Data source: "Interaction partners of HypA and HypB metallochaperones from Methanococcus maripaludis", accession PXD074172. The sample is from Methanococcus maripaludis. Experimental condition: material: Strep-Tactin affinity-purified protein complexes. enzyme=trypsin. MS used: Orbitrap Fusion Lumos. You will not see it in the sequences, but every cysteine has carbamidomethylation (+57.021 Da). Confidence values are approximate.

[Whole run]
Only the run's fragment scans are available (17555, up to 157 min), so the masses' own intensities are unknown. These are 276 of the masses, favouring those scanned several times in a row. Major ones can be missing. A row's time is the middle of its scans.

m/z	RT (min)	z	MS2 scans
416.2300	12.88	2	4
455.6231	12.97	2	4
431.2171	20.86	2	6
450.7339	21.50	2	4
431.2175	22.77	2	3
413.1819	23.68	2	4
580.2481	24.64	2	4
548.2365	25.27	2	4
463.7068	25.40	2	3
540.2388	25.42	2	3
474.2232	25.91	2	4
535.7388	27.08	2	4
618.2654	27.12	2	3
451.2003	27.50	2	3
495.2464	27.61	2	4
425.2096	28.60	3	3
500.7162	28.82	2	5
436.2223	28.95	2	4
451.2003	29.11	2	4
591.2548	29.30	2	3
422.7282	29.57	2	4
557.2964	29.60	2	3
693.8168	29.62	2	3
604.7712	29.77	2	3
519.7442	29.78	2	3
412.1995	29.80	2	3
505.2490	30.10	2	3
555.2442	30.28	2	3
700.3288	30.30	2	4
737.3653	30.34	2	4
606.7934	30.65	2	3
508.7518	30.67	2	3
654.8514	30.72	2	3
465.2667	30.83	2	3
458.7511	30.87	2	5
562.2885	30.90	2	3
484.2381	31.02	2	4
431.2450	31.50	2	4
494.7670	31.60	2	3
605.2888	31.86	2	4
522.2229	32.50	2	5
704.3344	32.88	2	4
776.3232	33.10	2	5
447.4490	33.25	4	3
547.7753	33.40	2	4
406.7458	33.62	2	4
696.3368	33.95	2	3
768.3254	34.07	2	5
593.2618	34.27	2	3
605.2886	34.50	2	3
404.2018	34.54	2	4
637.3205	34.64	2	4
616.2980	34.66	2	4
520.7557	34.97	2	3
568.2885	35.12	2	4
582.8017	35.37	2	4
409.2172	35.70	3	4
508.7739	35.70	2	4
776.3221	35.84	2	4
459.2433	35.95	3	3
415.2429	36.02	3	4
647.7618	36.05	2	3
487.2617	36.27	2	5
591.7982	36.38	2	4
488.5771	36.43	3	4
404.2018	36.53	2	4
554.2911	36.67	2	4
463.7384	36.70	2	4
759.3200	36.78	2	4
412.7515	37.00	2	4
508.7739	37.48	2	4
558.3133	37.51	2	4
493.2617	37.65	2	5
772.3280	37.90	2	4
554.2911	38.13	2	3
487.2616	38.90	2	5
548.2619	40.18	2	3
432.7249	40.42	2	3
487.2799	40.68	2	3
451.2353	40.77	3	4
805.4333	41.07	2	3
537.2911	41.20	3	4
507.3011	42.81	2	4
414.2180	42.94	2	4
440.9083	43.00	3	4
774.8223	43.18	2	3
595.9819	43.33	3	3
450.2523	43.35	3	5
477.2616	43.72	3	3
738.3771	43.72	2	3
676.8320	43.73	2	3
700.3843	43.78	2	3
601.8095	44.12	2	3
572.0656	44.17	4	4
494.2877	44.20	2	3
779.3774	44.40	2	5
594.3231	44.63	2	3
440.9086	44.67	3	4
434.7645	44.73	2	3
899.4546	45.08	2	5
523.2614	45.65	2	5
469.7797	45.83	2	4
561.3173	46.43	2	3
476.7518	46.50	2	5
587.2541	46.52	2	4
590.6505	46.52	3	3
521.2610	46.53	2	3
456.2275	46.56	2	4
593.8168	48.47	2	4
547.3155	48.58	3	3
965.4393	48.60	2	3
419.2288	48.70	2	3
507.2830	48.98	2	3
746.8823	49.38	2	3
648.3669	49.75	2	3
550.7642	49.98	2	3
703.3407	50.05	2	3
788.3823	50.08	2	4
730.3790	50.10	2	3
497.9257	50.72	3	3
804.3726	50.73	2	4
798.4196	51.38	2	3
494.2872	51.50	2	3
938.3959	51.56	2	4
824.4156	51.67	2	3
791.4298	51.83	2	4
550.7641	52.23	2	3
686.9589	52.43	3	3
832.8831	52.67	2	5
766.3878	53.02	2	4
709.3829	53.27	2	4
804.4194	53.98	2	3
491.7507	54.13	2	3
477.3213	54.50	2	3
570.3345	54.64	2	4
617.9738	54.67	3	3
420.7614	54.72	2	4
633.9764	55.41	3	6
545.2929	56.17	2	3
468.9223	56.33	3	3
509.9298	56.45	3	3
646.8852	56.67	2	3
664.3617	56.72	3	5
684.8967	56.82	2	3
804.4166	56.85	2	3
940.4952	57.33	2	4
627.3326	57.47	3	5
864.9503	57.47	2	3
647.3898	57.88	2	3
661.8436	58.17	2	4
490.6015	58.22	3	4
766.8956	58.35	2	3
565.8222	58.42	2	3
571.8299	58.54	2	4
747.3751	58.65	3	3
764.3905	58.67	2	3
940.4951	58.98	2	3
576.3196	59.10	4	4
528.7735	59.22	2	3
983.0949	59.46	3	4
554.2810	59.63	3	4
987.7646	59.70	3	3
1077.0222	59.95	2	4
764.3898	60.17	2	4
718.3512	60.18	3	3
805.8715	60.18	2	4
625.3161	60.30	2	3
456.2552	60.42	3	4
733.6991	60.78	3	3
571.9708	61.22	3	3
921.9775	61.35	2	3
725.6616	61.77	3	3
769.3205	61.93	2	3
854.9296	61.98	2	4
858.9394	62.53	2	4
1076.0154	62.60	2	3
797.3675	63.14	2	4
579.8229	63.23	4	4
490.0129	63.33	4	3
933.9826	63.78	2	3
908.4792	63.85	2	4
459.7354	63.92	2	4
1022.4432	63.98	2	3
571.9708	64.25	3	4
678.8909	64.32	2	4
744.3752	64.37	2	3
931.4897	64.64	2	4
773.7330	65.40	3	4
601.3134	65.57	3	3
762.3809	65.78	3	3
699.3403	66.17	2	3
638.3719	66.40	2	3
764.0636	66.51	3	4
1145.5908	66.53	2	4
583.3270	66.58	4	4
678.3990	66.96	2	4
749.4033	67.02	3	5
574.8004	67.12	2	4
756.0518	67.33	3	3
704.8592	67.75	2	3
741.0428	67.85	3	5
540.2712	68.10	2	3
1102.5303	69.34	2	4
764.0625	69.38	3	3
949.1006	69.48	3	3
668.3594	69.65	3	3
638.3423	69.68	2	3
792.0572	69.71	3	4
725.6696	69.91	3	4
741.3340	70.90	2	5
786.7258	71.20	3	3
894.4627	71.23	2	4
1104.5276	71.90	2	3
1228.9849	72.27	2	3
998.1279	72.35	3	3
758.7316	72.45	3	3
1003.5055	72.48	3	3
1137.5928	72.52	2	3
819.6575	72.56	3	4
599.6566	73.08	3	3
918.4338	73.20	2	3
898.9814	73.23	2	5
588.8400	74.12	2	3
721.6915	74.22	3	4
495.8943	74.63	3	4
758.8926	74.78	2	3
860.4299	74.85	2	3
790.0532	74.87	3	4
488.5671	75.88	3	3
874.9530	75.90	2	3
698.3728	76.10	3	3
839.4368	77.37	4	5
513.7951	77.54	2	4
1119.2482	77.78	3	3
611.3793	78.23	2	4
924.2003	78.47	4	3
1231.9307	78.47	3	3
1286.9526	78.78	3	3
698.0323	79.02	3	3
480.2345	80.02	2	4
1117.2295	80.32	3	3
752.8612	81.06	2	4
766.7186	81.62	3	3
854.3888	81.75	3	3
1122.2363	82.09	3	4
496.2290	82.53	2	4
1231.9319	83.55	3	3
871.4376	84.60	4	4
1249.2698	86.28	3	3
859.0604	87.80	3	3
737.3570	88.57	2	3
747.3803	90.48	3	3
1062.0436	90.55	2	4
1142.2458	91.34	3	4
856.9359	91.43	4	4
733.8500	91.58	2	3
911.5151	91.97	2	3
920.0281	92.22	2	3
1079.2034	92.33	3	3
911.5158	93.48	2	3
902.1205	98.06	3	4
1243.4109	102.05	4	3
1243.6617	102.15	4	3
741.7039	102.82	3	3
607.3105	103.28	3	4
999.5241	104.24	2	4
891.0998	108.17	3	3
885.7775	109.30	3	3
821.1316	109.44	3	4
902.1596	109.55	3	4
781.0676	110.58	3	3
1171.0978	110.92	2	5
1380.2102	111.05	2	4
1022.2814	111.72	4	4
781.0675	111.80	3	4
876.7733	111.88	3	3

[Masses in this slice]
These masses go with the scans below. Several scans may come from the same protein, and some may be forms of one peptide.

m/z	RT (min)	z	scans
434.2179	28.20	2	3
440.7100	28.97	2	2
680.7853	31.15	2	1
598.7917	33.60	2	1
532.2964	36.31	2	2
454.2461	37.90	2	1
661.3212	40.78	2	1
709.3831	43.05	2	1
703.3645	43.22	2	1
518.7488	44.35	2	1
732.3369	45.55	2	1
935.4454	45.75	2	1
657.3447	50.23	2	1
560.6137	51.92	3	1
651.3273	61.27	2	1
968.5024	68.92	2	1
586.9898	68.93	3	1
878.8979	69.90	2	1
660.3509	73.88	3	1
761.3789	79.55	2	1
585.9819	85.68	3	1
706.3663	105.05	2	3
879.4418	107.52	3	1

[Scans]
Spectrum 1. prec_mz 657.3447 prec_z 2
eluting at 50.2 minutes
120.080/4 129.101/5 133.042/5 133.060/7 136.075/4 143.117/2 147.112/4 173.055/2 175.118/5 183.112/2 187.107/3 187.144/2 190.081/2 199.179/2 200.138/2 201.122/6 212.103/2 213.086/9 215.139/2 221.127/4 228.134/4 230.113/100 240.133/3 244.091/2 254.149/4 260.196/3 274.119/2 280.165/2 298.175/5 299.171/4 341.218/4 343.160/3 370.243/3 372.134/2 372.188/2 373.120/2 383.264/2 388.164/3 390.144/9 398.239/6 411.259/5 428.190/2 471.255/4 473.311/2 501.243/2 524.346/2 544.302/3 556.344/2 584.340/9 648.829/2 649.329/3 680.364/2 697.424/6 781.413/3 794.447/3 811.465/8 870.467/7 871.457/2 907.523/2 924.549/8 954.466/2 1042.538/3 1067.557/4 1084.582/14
Peptide call: KQDVILNLCPN
Chance of being right: 99%
Competing matches: none found
Protein: Replication protein A (rpa, Q6LYF9)
Fragment annotation:
230.11	y2
1084.58	b9
213.09	y2-NH3
584.34	b5
390.14	y3
811.47	b7
924.55	b8
133.06	y1
697.42	b6
133.04	imm C(cam)
228.13	LN internal
1067.56	b9-NH3
471.26	b4
341.22	ILN internal
240.13	b2-NH3
388.16	NLC internal
649.33	precursor-NH3 2+ iso1
794.45	b7-NH3
343.16	QDV internal
372.19	b3
907.52	b8-NH3
556.34	a5
244.09	QD internal
274.12	LC internal
200.14	LN-CO internal
372.13	y3-H2O
212.10	y2-H2O
373.12	y3-NH3
648.83	precursor-NH3 2+

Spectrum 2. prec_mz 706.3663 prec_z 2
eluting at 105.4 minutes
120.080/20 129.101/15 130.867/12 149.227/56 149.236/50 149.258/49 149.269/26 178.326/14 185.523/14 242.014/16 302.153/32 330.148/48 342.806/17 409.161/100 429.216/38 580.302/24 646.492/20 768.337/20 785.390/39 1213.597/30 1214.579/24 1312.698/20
Peptide call: unidentified

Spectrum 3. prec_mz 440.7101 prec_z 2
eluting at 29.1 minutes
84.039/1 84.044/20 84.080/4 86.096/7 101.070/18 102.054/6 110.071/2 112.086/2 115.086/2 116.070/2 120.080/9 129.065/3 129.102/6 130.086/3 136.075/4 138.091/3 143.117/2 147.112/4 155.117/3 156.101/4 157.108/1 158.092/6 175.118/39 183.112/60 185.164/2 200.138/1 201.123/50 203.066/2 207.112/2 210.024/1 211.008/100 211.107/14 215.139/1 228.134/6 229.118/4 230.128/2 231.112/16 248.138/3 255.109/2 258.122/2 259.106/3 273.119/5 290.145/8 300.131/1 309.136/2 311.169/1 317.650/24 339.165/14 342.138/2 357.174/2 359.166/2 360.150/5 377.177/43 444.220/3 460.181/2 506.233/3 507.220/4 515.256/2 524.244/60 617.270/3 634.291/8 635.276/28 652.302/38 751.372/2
Peptide call: EVQFSDR
Chance of being right: 99%
Competing matches: none found
Protein: Replication protein A (rpa, Q6LYF9)
Fragment annotation:
524.24	y4
201.12	a2
377.18	y3
175.12	y1
652.30	y5
635.28	y5-NH3
317.65	y5-H2O 2+
84.04	imm E-H2O
101.07	imm Q
339.17	b3-H2O
211.11	b2-H2O
120.08	imm F
634.29	y5-H2O
290.15	y2
102.05	a1
158.09	y1-NH3
228.13	VQ internal
273.12	y2-NH3
360.15	y3-NH3
507.22	y4-NH3
229.12	b2
506.23	y4-H2O
359.17	y3-H2O
357.17	b3
751.37	y6
203.07	SD internal
112.09	imm R-NH3
200.14	VQ-CO internal
157.11	y1-H2O

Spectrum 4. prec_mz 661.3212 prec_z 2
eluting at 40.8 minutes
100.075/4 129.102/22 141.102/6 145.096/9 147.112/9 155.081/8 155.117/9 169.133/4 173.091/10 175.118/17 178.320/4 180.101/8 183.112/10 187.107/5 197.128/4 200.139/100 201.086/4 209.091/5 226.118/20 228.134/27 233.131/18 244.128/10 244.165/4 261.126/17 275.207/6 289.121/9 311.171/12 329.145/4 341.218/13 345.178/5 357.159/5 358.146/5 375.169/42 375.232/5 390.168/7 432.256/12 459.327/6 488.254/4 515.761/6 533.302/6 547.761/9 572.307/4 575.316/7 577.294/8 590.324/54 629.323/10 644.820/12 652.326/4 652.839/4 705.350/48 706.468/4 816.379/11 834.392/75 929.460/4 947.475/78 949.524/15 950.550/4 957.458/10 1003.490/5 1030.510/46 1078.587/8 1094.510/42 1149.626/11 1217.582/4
Peptide call: NIM[+15.9949]LEDGTGSIR
Chance of being right: 99%
Competing matches: none found
Protein: Replication protein A (rpa, Q6LYF9)
Fragment annotation:
200.14	a2
947.48	y9
834.39	y8
590.32	y6
705.35	y7
1030.51	y10-CH4SO
375.17	b3
1094.51	y10
228.13	b2
233.13	IM[+15.9949]-CO internal
175.12	y1
261.13	IM[+15.9949] internal
432.26	y4
311.17	b3-CH4SO
816.38	y8-H2O
629.32	precursor-CH4SO 2+
547.76	y10 2+
390.17	M[+15.9949]LE internal
515.76	y10-CH4SO 2+
533.30	y5
375.23	y3
357.16	b3-H2O
358.15	b3-NH3
572.31	y6-H2O
488.25	b4
929.46	y9-H2O

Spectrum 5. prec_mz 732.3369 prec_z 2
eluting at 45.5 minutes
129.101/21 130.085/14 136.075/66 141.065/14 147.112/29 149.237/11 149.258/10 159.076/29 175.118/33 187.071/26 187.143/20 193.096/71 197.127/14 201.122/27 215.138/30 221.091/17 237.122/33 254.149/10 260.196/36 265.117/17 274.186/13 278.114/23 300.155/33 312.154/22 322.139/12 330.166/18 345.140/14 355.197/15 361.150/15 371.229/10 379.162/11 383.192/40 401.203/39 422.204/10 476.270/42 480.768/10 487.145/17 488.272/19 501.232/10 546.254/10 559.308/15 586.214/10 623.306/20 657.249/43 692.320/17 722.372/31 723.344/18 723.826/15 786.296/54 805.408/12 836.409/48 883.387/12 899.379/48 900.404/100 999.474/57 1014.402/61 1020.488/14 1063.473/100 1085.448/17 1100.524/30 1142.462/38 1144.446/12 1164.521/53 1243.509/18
Peptide call: ADLTYNYM[+15.9949]SELK
Chance of being right: 99%
Competing matches: none found
Protein: Replication protein A (rpa, Q6LYF9)
Fragment annotation:
900.40	y7
1063.47	y8
136.08	imm Y
999.47	y8-CH4SO
1164.52	y9
836.41	y7-CH4SO
476.27	y4
383.19	b4-H2O
401.20	b4
260.20	y2
300.16	b3
722.37	y6-CH4SO
1100.52	y9-CH4SO
159.08	a2
147.11	y1
187.07	b2
312.15	DLT-H2O internal
129.10	y1-H2O
623.31	y5
330.17	DLT internal
361.15	TYN-H2O internal
559.31	y5-CH4SO
723.83	precursor-NH3 2+
130.09	y1-NH3
883.39	y7-NH3
379.16	TYN internal
546.25	b5-H2O
371.23	y3-H2O

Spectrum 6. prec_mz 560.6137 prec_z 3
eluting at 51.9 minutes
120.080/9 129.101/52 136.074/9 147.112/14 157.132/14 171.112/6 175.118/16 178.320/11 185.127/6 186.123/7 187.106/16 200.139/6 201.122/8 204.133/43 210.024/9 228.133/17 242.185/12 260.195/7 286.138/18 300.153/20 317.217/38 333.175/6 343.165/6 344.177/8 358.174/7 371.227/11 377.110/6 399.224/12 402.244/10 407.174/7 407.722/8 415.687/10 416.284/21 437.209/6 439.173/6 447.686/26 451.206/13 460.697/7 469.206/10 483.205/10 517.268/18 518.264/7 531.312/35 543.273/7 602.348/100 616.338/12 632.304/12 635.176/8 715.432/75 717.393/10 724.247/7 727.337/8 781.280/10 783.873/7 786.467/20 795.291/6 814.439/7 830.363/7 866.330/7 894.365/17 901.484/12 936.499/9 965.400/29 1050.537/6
Peptide call: LKEM[+15.9949]NM[+15.9949]DALADVLGK
Chance of being right: 99%
Competing matches: none found
Protein: Replication protein A (rpa, Q6LYF9)
Fragment annotation:
602.35	y6
715.43	y7
129.10	y1-H2O
204.13	y2
317.22	y3
531.31	y5
965.40	b8
447.69	b7 2+
416.28	y4
786.47	y8
300.15	DAL internal
286.14	ADV internal
894.37	b7
187.11	y2-NH3
157.13	AL-CO internal
147.11	y1
632.30	b5
399.22	LADV internal
242.19	b2
371.23	b3
483.21	b8 2+
518.26	b4
186.12	y2-H2O
783.87	y14 2+
830.36	b7-CH4SO
437.21	y12 3+
377.11	NM[+15.9949]D internal
185.13	AL internal
171.11	LG internal
439.17	b7-NH3 2+

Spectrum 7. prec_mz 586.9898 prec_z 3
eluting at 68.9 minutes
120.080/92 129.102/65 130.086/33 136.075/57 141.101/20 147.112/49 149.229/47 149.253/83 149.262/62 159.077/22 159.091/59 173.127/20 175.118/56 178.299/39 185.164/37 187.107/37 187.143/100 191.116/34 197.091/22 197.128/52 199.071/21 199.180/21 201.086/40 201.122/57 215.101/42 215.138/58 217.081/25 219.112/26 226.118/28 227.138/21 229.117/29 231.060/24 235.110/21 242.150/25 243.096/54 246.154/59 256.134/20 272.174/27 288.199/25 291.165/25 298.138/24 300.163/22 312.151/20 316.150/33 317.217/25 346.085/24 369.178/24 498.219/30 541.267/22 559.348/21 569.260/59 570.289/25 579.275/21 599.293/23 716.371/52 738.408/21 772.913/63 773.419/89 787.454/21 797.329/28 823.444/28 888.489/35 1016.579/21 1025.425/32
Peptide call: LTLWNDKTDLIEGLK
Chance of being right: 99%
Competing matches: none found
Protein: Replication protein A (rpa, Q6LYF9)
Fragment annotation:
187.14	a2
773.42	y13 2+ iso1
129.10	y1-H2O
772.91	y13 2+
159.09	imm W
215.14	b2
716.37	y12 2+
197.13	b2-H2O
147.11	y1
888.49	y8
130.09	y1-NH3
823.44	y14 2+
317.22	y3
559.35	y5
787.45	y7
1016.58	y9

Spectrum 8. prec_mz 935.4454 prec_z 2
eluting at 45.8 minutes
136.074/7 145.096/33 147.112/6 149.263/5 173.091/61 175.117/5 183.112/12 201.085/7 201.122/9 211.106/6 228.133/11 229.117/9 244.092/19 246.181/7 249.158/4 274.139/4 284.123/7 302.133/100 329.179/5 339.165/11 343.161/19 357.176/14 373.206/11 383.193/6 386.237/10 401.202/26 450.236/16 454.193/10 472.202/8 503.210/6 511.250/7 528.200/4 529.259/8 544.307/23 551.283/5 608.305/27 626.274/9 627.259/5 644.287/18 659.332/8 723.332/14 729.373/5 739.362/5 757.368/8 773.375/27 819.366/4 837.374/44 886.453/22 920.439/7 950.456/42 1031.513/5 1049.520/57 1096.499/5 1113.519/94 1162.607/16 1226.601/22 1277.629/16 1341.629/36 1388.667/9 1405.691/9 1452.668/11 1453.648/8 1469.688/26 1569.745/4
Peptide call: TAEVQDIYINDGTGM[+15.9949]VK
Chance of being right: 50%
Competing matches: TAEVQDIYLNDGTGM[+15.9949]VK, 50%
Protein: Replication protein A (rpa, Q6LYF9)
Fragment annotation (first sequence):
302.13	b3
1113.52	y10
173.09	b2
1049.52	y10-CH4SO
837.37	y8
950.46	y9
1341.63	y12
145.10	a2
608.31	y6
773.38	y8-CH4SO
401.20	b4
1469.69	y13
544.31	y6-CH4SO
886.45	y9-CH4SO
1226.60	y11
343.16	VQD internal
244.09	QD internal
644.29	b6
1162.61	y11-CH4SO
1277.63	y12-CH4SO
450.24	y4
357.18	EVQ internal
723.33	y7
1452.67	y13-NH3
339.17	EVQ-H2O internal
373.21	a4
228.13	VQ internal
386.24	y4-CH4SO
1405.69	y13-CH4SO
201.12	EV-CO internal
626.27	b6-H2O
229.12	EV internal
757.37	b7
659.33	y7-CH4SO
472.20	EVQD internal
529.26	b5
284.12	b3-H2O
201.09	AE internal
511.25	b5-H2O
246.18	y2
920.44	b8
136.07	imm Y
383.19	b4-H2O
211.11	EV-H2O internal
147.11	y1
739.36	b7-H2O
551.28	y5
729.37	a7
627.26	b6-NH3
1096.50	y10-NH3
819.37	y8-H2O
274.14	a3

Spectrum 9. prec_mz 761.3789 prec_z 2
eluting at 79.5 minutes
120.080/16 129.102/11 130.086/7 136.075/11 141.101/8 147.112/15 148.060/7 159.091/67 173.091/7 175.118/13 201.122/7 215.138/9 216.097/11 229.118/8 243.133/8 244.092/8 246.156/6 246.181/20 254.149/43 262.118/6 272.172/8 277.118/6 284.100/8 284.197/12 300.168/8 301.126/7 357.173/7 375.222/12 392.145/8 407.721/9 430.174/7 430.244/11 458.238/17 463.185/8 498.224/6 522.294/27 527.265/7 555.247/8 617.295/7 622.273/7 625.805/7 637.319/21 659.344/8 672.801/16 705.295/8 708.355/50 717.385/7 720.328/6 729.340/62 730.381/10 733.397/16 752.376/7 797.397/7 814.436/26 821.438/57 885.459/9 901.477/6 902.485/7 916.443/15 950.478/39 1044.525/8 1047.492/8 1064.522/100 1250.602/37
Peptide call: GTLWNELADFEVK
Chance of being right: 99%
Competing matches: none found
Protein: Replication protein A (rpa, Q6LYF9)
Fragment annotation:
1064.52	y9
159.09	imm W
821.44	y7
708.36	y6
254.15	b3-H2O
950.48	y8
1250.60	y10
522.29	y4
637.32	y5
246.18	y2
458.24	b4
120.08	imm F
147.11	y1
375.22	y3
216.10	NE-CO internal
129.10	y1-H2O
430.24	a4
215.14	TL internal
243.13	EL internal
244.09	NE internal
300.17	LW internal
392.15	DFE internal
1047.49	y9-NH3
272.17	LW-CO internal
229.12	EV internal
357.17	NEL internal
301.13	WN internal
617.30	y10-NH3 2+
201.12	EV-CO internal
752.38	precursor-H2O 2+
130.09	y1-NH3
430.17	WNE internal
625.81	y10 2+
277.12	FE internal

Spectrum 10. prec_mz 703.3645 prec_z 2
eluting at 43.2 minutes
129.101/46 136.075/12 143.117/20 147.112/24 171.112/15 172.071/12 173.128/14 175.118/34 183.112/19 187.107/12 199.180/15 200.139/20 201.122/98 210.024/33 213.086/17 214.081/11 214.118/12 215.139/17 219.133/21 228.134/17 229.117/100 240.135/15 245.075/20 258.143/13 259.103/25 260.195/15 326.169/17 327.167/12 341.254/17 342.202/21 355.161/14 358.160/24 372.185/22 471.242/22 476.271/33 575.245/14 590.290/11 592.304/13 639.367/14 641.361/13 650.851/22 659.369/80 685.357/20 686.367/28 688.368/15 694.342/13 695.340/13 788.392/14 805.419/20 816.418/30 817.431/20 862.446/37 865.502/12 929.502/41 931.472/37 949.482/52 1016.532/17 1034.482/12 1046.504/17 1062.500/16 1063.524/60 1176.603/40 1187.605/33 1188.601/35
Peptide call: VELNSGSELSIEK as its M+1 isotope
Chance of being right: 99%
Competing matches: none found
Protein: Replication protein A (rpa, Q6LYF9)
Fragment annotation:
229.12	b2
201.12	a2
1063.52	y10
949.48	y9
129.10	y1-H2O
1176.60	y11
862.45	y8
931.47	y9-H2O
476.27	y4
259.10	NSG internal
147.11	y1
372.19	LNSG internal
342.20	b3
805.42	y7
1046.50	y10-NH3
788.39	y7-NH3
694.34	precursor-NH3 2+
258.14	y2-H2O

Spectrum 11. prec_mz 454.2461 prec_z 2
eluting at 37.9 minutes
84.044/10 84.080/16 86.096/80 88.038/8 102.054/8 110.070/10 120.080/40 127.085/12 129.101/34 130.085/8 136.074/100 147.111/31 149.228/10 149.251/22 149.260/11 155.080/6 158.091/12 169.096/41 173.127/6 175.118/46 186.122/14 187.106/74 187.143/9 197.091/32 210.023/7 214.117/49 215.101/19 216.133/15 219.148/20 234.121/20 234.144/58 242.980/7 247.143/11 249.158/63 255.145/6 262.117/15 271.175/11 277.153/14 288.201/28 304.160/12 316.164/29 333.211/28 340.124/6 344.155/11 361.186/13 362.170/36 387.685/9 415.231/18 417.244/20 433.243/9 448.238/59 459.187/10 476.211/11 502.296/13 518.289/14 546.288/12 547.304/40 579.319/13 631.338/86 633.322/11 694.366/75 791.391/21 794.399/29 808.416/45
Peptide call: VNFVDVSK
Chance of being right: 99%
Competing matches: none found
Protein: Replication protein A (rpa, Q6LYF9)
Fragment annotation:
694.37	y6
448.24	y4
234.14	y2
214.12	b2
808.42	y7
120.08	imm F
547.30	y5
362.17	FVD internal
129.10	y1-H2O
197.09	b2-NH3
147.11	y1
333.21	y3
791.39	y7-NH3
84.08	imm K-NH3
216.13	y2-H2O
186.12	a2
361.19	b3
344.16	b3-NH3
476.21	NFVD internal
130.09	y1-NH3
88.04	imm D

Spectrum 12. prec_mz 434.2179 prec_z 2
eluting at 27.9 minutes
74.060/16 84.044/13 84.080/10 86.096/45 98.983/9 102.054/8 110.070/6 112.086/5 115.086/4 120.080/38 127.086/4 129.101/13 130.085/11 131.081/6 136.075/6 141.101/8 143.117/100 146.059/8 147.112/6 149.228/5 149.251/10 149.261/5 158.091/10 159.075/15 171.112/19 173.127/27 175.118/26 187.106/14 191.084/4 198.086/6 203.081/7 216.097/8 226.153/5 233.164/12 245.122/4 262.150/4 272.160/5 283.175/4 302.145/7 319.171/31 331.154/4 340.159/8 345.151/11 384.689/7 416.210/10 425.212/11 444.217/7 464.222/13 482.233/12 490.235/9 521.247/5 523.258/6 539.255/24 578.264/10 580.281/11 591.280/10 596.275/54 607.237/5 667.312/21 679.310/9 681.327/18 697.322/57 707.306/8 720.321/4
Peptide call: TVGSGFGSR
Chance of being right: 99%
Competing matches: none found
Fragment annotation:
120.08	imm F
319.17	y3
173.13	a2
175.12	y1
667.31	y7
74.06	a1
425.21	precursor-H2O 2+
158.09	y1-NH3
302.15	y3-NH3
523.26	y5
112.09	imm R-NH3
245.12	y2-NH3
262.15	y2

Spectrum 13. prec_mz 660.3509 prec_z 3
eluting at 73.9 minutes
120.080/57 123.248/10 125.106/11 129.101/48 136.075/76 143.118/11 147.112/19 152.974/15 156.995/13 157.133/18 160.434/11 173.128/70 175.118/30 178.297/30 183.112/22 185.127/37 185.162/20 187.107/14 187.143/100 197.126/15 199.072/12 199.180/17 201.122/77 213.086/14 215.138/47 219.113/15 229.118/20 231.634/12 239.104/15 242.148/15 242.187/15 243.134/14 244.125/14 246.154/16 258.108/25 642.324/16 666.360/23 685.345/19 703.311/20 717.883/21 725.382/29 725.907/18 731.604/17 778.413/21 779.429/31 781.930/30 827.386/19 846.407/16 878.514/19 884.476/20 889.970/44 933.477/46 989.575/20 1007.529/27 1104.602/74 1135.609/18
Peptide call: LSSELNSLQEVLE[+14.0157]GYKR
Chance of being right: 85%
Competing matches: none found
Fragment annotation:
201.12	b2
136.08	imm Y
173.13	a2
933.48	y16 2+
889.97	y15 2+
779.43	y6
175.12	y1
781.93	y13 2+
725.38	y12 2+
666.36	y5
183.11	b2-H2O
878.51	y7
1135.61	y9

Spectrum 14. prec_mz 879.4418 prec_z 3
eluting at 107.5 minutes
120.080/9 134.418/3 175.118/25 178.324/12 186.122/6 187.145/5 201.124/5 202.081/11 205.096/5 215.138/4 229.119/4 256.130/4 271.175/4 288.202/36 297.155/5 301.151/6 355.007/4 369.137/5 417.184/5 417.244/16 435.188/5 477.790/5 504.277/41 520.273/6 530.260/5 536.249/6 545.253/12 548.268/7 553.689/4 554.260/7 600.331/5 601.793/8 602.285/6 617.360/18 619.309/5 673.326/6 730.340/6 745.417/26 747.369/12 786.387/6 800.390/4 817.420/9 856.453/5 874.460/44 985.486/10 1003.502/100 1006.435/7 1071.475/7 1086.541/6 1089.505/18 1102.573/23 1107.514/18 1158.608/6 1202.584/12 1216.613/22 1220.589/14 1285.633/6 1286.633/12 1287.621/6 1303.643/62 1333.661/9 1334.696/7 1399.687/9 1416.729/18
Peptide call: none found

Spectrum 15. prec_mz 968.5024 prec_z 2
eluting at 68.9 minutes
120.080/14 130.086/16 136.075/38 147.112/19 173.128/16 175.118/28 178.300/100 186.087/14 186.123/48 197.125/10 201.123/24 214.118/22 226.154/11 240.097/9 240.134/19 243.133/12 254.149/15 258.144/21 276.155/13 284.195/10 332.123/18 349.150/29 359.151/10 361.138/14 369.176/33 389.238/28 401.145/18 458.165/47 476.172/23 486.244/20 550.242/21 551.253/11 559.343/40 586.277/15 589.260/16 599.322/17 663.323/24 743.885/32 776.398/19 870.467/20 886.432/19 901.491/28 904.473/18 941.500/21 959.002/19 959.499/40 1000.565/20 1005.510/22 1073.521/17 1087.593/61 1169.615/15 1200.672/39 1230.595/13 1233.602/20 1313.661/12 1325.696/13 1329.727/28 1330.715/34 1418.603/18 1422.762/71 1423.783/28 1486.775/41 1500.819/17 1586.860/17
Peptide call: QGYSGLEISVDNIGIIEK as its M+1 isotope
Chance of being right: 99%
Competing matches: none found
Protein: Replication protein A (rpa, Q6LYF9)
Fragment annotation:
1087.59	y10
559.34	y5
959.50	precursor-NH3 2+
1200.67	y11
136.08	imm Y
349.15	b3
389.24	y3
901.49	y8
1329.73	y12
476.17	b5-NH3
258.14	y2-H2O
1000.57	y9
147.11	y1
959.00	precursor-H2O 2+
332.12	b3-NH3
1586.86	y15
589.26	b6-NH3
130.09	y1-NH3
186.09	b2
276.16	y2
284.20	IGI internal

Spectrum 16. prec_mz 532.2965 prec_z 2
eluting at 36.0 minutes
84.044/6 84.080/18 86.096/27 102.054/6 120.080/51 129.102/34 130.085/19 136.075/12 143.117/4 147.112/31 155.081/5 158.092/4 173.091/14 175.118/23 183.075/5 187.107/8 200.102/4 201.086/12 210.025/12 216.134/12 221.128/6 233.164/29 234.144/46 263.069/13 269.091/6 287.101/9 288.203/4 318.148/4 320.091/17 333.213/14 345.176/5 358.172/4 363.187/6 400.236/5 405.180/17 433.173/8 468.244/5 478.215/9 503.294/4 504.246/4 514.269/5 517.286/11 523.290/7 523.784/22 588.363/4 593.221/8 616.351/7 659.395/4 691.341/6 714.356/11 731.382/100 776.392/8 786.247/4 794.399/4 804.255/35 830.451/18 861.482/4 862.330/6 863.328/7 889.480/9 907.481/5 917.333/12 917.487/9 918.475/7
Compared with scan 11, the neutral mass is about 156.10 Da heavier. The peaks in common include that scan's y1, y2 and y3. Shifted by that mass: scan 11's b3 to 517.29 (b4 here).
Peptide call: RVNFVDVSK
Chance of being right: 99%
Competing matches: none found
Protein: Replication protein A (rpa, Q6LYF9)
Fragment annotation:
731.38	b6
120.08	imm F
234.14	y2
129.10	y1-H2O
147.11	y1
523.78	precursor-NH3 2+
130.09	y1-NH3
830.45	b7
84.08	imm K-NH3
333.21	y3
216.13	y2-H2O
714.36	b6-NH3
517.29	b4
917.49	b8
889.48	y8-H2O
187.11	VS internal
616.35	b5
523.29	precursor-H2O 2+
907.48	y8
588.36	a5

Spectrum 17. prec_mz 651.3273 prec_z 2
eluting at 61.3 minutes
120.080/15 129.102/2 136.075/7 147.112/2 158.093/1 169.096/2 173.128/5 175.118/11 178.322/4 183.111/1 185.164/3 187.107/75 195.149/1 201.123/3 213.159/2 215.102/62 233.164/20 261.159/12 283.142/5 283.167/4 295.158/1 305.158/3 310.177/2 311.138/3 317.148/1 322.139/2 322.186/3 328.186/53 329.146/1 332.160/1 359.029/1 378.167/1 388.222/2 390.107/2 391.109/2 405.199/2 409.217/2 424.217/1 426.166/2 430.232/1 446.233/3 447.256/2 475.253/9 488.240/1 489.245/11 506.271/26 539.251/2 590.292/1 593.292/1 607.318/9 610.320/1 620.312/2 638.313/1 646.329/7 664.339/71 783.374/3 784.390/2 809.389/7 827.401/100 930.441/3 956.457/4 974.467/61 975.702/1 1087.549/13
Peptide call: DVLFYGTPSFR
Chance of being right: 99%
Competing matches: none found
Protein: Replication protein A (rpa, Q6LYF9)
Fragment annotation:
827.40	y7
187.11	a2
664.34	y6
215.10	b2
974.47	y8
328.19	b3
506.27	y4
233.16	LF-CO internal
120.08	imm F
1087.55	y9
261.16	LF internal
489.25	y4-NH3
175.12	y1
607.32	y5
475.25	b4
646.33	y6-H2O
809.39	y7-H2O
136.08	imm Y
283.14	FY-CO internal
956.46	y8-H2O
305.16	y2-NH3
322.19	y2
311.14	FY internal
185.16	VL-CO internal
620.31	b5-H2O
322.14	YGT internal
213.16	VL internal
447.26	a4
405.20	y7-H2O 2+
409.22	y3
310.18	b3-H2O
158.09	y1-NH3
295.16	y5-H2O 2+
638.31	b5
590.29	y5-NH3
610.32	a5
332.16	PSF internal

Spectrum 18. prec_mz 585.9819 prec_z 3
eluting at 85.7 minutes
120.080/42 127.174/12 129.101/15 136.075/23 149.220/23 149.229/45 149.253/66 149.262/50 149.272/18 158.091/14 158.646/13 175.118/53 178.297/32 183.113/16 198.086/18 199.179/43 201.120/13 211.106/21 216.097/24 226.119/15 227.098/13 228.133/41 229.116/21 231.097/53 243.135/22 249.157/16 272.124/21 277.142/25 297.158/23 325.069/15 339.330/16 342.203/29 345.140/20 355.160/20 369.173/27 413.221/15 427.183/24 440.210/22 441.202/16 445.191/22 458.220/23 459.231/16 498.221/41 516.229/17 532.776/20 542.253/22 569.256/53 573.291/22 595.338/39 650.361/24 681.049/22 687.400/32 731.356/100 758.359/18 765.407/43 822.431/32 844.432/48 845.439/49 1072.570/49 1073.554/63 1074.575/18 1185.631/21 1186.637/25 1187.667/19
Peptide call: INTELIDIIGNFTHR
Chance of being right: 99%
Competing matches: none found
Protein: Methionine--tRNA ligase (metG, Q6M0E5)
Fragment annotation:
731.36	y6
175.12	y1
845.44	y7 iso1
844.43	y7
120.08	imm F
228.13	b2
342.20	LID internal
1186.64	y10 iso1
458.22	b4
440.21	b4-H2O
1185.63	y10
211.11	b2-NH3
345.14	NTE internal
441.20	b4-NH3
413.22	y3
158.09	y1-NH3

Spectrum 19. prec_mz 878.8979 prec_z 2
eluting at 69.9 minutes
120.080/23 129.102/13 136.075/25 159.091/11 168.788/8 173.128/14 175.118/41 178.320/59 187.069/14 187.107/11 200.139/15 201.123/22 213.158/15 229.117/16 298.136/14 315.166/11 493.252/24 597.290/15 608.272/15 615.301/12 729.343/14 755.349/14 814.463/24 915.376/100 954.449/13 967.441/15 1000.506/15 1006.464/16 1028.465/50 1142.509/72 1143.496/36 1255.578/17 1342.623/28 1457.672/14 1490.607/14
Peptide call: ADLDSLNICFDNFGR
Chance of being right: 99%
Competing matches: none found
Protein: Methionine--tRNA ligase (metG, Q6M0E5)
Fragment annotation:
915.38	y7
1142.51	y9
1028.47	y8
175.12	y1
1342.62	y11
493.25	y4
120.08	imm F
201.12	SL internal
1255.58	y10
229.12	DL internal
597.29	b6-H2O
608.27	y5
1457.67	y12
729.34	b7
187.07	b2
173.13	SL-CO internal
755.35	y6
615.30	b6
315.17	SLN internal

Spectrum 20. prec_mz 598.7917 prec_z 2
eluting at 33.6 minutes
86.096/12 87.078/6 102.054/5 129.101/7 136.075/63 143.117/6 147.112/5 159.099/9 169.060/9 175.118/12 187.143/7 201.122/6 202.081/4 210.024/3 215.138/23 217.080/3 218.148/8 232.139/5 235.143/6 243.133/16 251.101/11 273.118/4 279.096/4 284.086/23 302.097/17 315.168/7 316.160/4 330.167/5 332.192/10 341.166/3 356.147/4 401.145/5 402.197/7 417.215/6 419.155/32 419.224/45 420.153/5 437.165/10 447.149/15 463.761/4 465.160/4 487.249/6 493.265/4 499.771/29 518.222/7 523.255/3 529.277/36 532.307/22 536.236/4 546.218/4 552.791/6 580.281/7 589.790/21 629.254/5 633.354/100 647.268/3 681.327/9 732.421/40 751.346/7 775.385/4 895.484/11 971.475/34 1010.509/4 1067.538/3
Peptide call: EGDYVTISNAK
Chance of being right: 99%
Competing matches: none found
Protein: Replication protein A (rpa, Q6LYF9)
Fragment annotation:
633.35	y6
136.08	imm Y
419.22	y4
732.42	y7
215.14	TI internal
284.09	b3-H2O
532.31	y5
589.79	precursor-H2O 2+
302.10	b3
447.15	b4-H2O
86.10	imm L/I
895.48	y8
251.10	DY-CO internal
332.19	y3
437.17	a4
169.06	b2-H2O
218.15	y2
187.14	TI-CO internal
402.20	y4-NH3
315.17	y3-NH3
129.10	y1-H2O
201.12	y2-NH3
147.11	y1
102.05	a1
1010.51	y9
279.10	DY internal
465.16	b4
273.12	SNA internal
202.08	SN internal
546.22	b5-H2O
647.27	b6-H2O
1067.54	y10

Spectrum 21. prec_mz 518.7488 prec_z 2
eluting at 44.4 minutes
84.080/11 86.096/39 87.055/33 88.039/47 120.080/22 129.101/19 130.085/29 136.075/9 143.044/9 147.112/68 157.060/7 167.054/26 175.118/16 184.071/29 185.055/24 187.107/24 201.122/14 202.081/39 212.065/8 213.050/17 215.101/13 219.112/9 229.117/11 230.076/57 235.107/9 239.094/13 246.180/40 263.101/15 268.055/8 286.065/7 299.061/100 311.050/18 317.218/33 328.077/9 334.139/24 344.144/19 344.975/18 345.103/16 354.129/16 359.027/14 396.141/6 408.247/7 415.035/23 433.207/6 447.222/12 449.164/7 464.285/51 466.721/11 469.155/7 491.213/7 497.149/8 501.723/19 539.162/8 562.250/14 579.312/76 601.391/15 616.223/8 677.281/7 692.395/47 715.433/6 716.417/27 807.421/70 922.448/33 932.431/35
Peptide call: NDDLDFAVK
Chance of being right: 99%
Competing matches: none found
Protein: Replication protein A (rpa, Q6LYF9)
Fragment annotation:
579.31	y5
807.42	y7
147.11	y1
230.08	b2
464.29	y4
88.04	imm D
692.40	y6
246.18	y2
86.10	imm L/I
202.08	a2
87.06	a1
922.45	y8
317.22	y3
130.09	y1-NH3
334.14	DFA internal
120.08	imm F
344.14	DDL internal
129.10	y1-H2O
213.05	b2-NH3
345.10	b3
263.10	DF internal
201.12	DL-CO internal
447.22	LDFA internal
84.08	imm K-NH3
229.12	DL internal
235.11	DF-CO internal
219.11	FA internal
328.08	b3-NH3
212.07	b2-H2O
491.21	DLDF internal
433.21	DFAV internal

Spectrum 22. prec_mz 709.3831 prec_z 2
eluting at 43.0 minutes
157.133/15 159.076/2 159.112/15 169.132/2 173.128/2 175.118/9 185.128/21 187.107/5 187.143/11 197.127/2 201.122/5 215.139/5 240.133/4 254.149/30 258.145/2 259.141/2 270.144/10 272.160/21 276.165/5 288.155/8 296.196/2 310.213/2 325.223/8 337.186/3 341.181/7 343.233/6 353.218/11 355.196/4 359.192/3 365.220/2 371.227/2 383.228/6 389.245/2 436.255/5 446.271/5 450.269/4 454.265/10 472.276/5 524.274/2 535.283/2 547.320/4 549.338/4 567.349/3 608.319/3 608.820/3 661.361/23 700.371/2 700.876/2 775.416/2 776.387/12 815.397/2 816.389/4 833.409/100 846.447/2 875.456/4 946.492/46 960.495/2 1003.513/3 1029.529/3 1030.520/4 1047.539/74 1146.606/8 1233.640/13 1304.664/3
Peptide call: LASVTIGDNTGITR
Chance of being right: 99%
Competing matches: none found
Protein: Replication protein A (rpa, Q6LYF9)
Fragment annotation:
833.41	y8
1047.54	y10
946.49	y9
254.15	b3-H2O
661.36	y6
272.16	b3
185.13	b2
157.13	a2
159.11	SV-CO internal
1233.64	y12
776.39	y7
187.14	TI-CO internal
353.22	b4-H2O
454.27	b5-H2O
270.14	SVT-H2O internal
175.12	y1
288.16	SVT internal
1146.61	y11
343.23	a4
276.17	y2
187.11	SV internal
446.27	y4
215.14	TI internal
201.12	VT internal
472.28	b5
240.13	ASV-H2O internal
547.32	y5
816.39	y8-NH3
1030.52	y10-NH3
567.35	b6-H2O
608.82	y12-H2O 2+ iso1
608.32	y12-H2O 2+
1304.66	y13
359.19	ASVT internal
815.40	y8-H2O
258.15	ASV internal
371.23	b4
159.08	AS internal
524.27	y10 2+
173.13	VT-CO internal
197.13	TI-H2O internal
259.14	y2-NH3
700.88	precursor-NH3 2+
700.37	precursor-H2O 2+
389.25	y3

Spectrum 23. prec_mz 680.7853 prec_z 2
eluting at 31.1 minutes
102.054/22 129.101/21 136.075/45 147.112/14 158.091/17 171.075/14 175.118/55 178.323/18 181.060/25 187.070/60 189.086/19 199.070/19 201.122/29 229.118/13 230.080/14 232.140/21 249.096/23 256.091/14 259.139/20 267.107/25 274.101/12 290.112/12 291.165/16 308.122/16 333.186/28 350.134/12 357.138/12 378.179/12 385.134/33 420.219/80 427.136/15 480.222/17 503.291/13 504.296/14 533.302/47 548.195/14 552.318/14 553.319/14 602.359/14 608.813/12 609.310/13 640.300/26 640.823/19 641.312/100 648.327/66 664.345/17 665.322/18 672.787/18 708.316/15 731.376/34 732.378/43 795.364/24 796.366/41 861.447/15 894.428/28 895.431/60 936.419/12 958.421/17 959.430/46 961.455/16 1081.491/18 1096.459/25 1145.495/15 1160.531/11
Peptide call: ESGEYM[+15.9949]DLSTGR
Chance of being right: 99%
Competing matches: none found
Protein: Replication protein A (rpa, Q6LYF9)
Fragment annotation:
420.22	y4
648.33	y6
175.12	y1
533.30	y5
136.08	imm Y
385.13	b4-H2O
894.43	y8-CH4SO
333.19	y3
795.36	y7
102.05	a1
232.14	y2
199.07	b2-H2O
189.09	a2
158.09	y1-NH3
958.42	y8
548.20	b5-H2O
256.09	b3-H2O
350.13	GEY internal
274.10	b3

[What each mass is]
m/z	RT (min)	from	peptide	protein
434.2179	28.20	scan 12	TVGSGFGSR	-
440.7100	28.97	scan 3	EVQFSDR	rpa
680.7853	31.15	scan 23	ESGEYM[+15.9949]DLSTGR	rpa
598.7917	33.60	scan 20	EGDYVTISNAK	rpa
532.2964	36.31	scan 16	RVNFVDVSK	rpa
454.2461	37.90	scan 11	VNFVDVSK	rpa
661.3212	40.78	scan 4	NIM[+15.9949]LEDGTGSIR	rpa
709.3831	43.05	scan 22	LASVTIGDNTGITR	rpa
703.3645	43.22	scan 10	VELNSGSELSIEK as its M+1 isotope	rpa
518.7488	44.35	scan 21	NDDLDFAVK	rpa
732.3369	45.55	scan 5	ADLTYNYM[+15.9949]SELK	rpa
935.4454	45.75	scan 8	TAEVQDIYINDGTGM[+15.9949]VK (I or L uncertain)	rpa
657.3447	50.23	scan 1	KQDVILNLCPN	rpa
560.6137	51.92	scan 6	LKEM[+15.9949]NM[+15.9949]DALADVLGK	rpa
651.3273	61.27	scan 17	DVLFYGTPSFR	rpa
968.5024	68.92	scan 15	QGYSGLEISVDNIGIIEK as its M+1 isotope	rpa
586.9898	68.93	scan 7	LTLWNDKTDLIEGLK	rpa
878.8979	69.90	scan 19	ADLDSLNICFDNFGR	metG
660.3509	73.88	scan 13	LSSELNSLQEVLE[+14.0157]GYKR	-
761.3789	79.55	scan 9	GTLWNELADFEVK	rpa
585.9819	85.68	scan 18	INTELIDIIGNFTHR	metG
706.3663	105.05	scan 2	unlabelled	-
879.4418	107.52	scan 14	unlabelled	-

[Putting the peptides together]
- Scans 1, 3, 4, 5, 6, 7, 8, 9, 10, 11, 15, 16, 17, 20, 21, 22 and 23: 17 peptides of Replication protein A (rpa, Q6LYF9). These scans cover residues 99-127, 146-158, 224-236, 249-266, 304-327, 343-353, 366-377, 433-444, 471-482, 522-532 and 591-634 of its 642 residues.
- Scans 18 and 19: 2 peptides of Methionine--tRNA ligase (metG, Q6M0E5). These scans cover residues 79-93 and 371-385 of its 663 residues.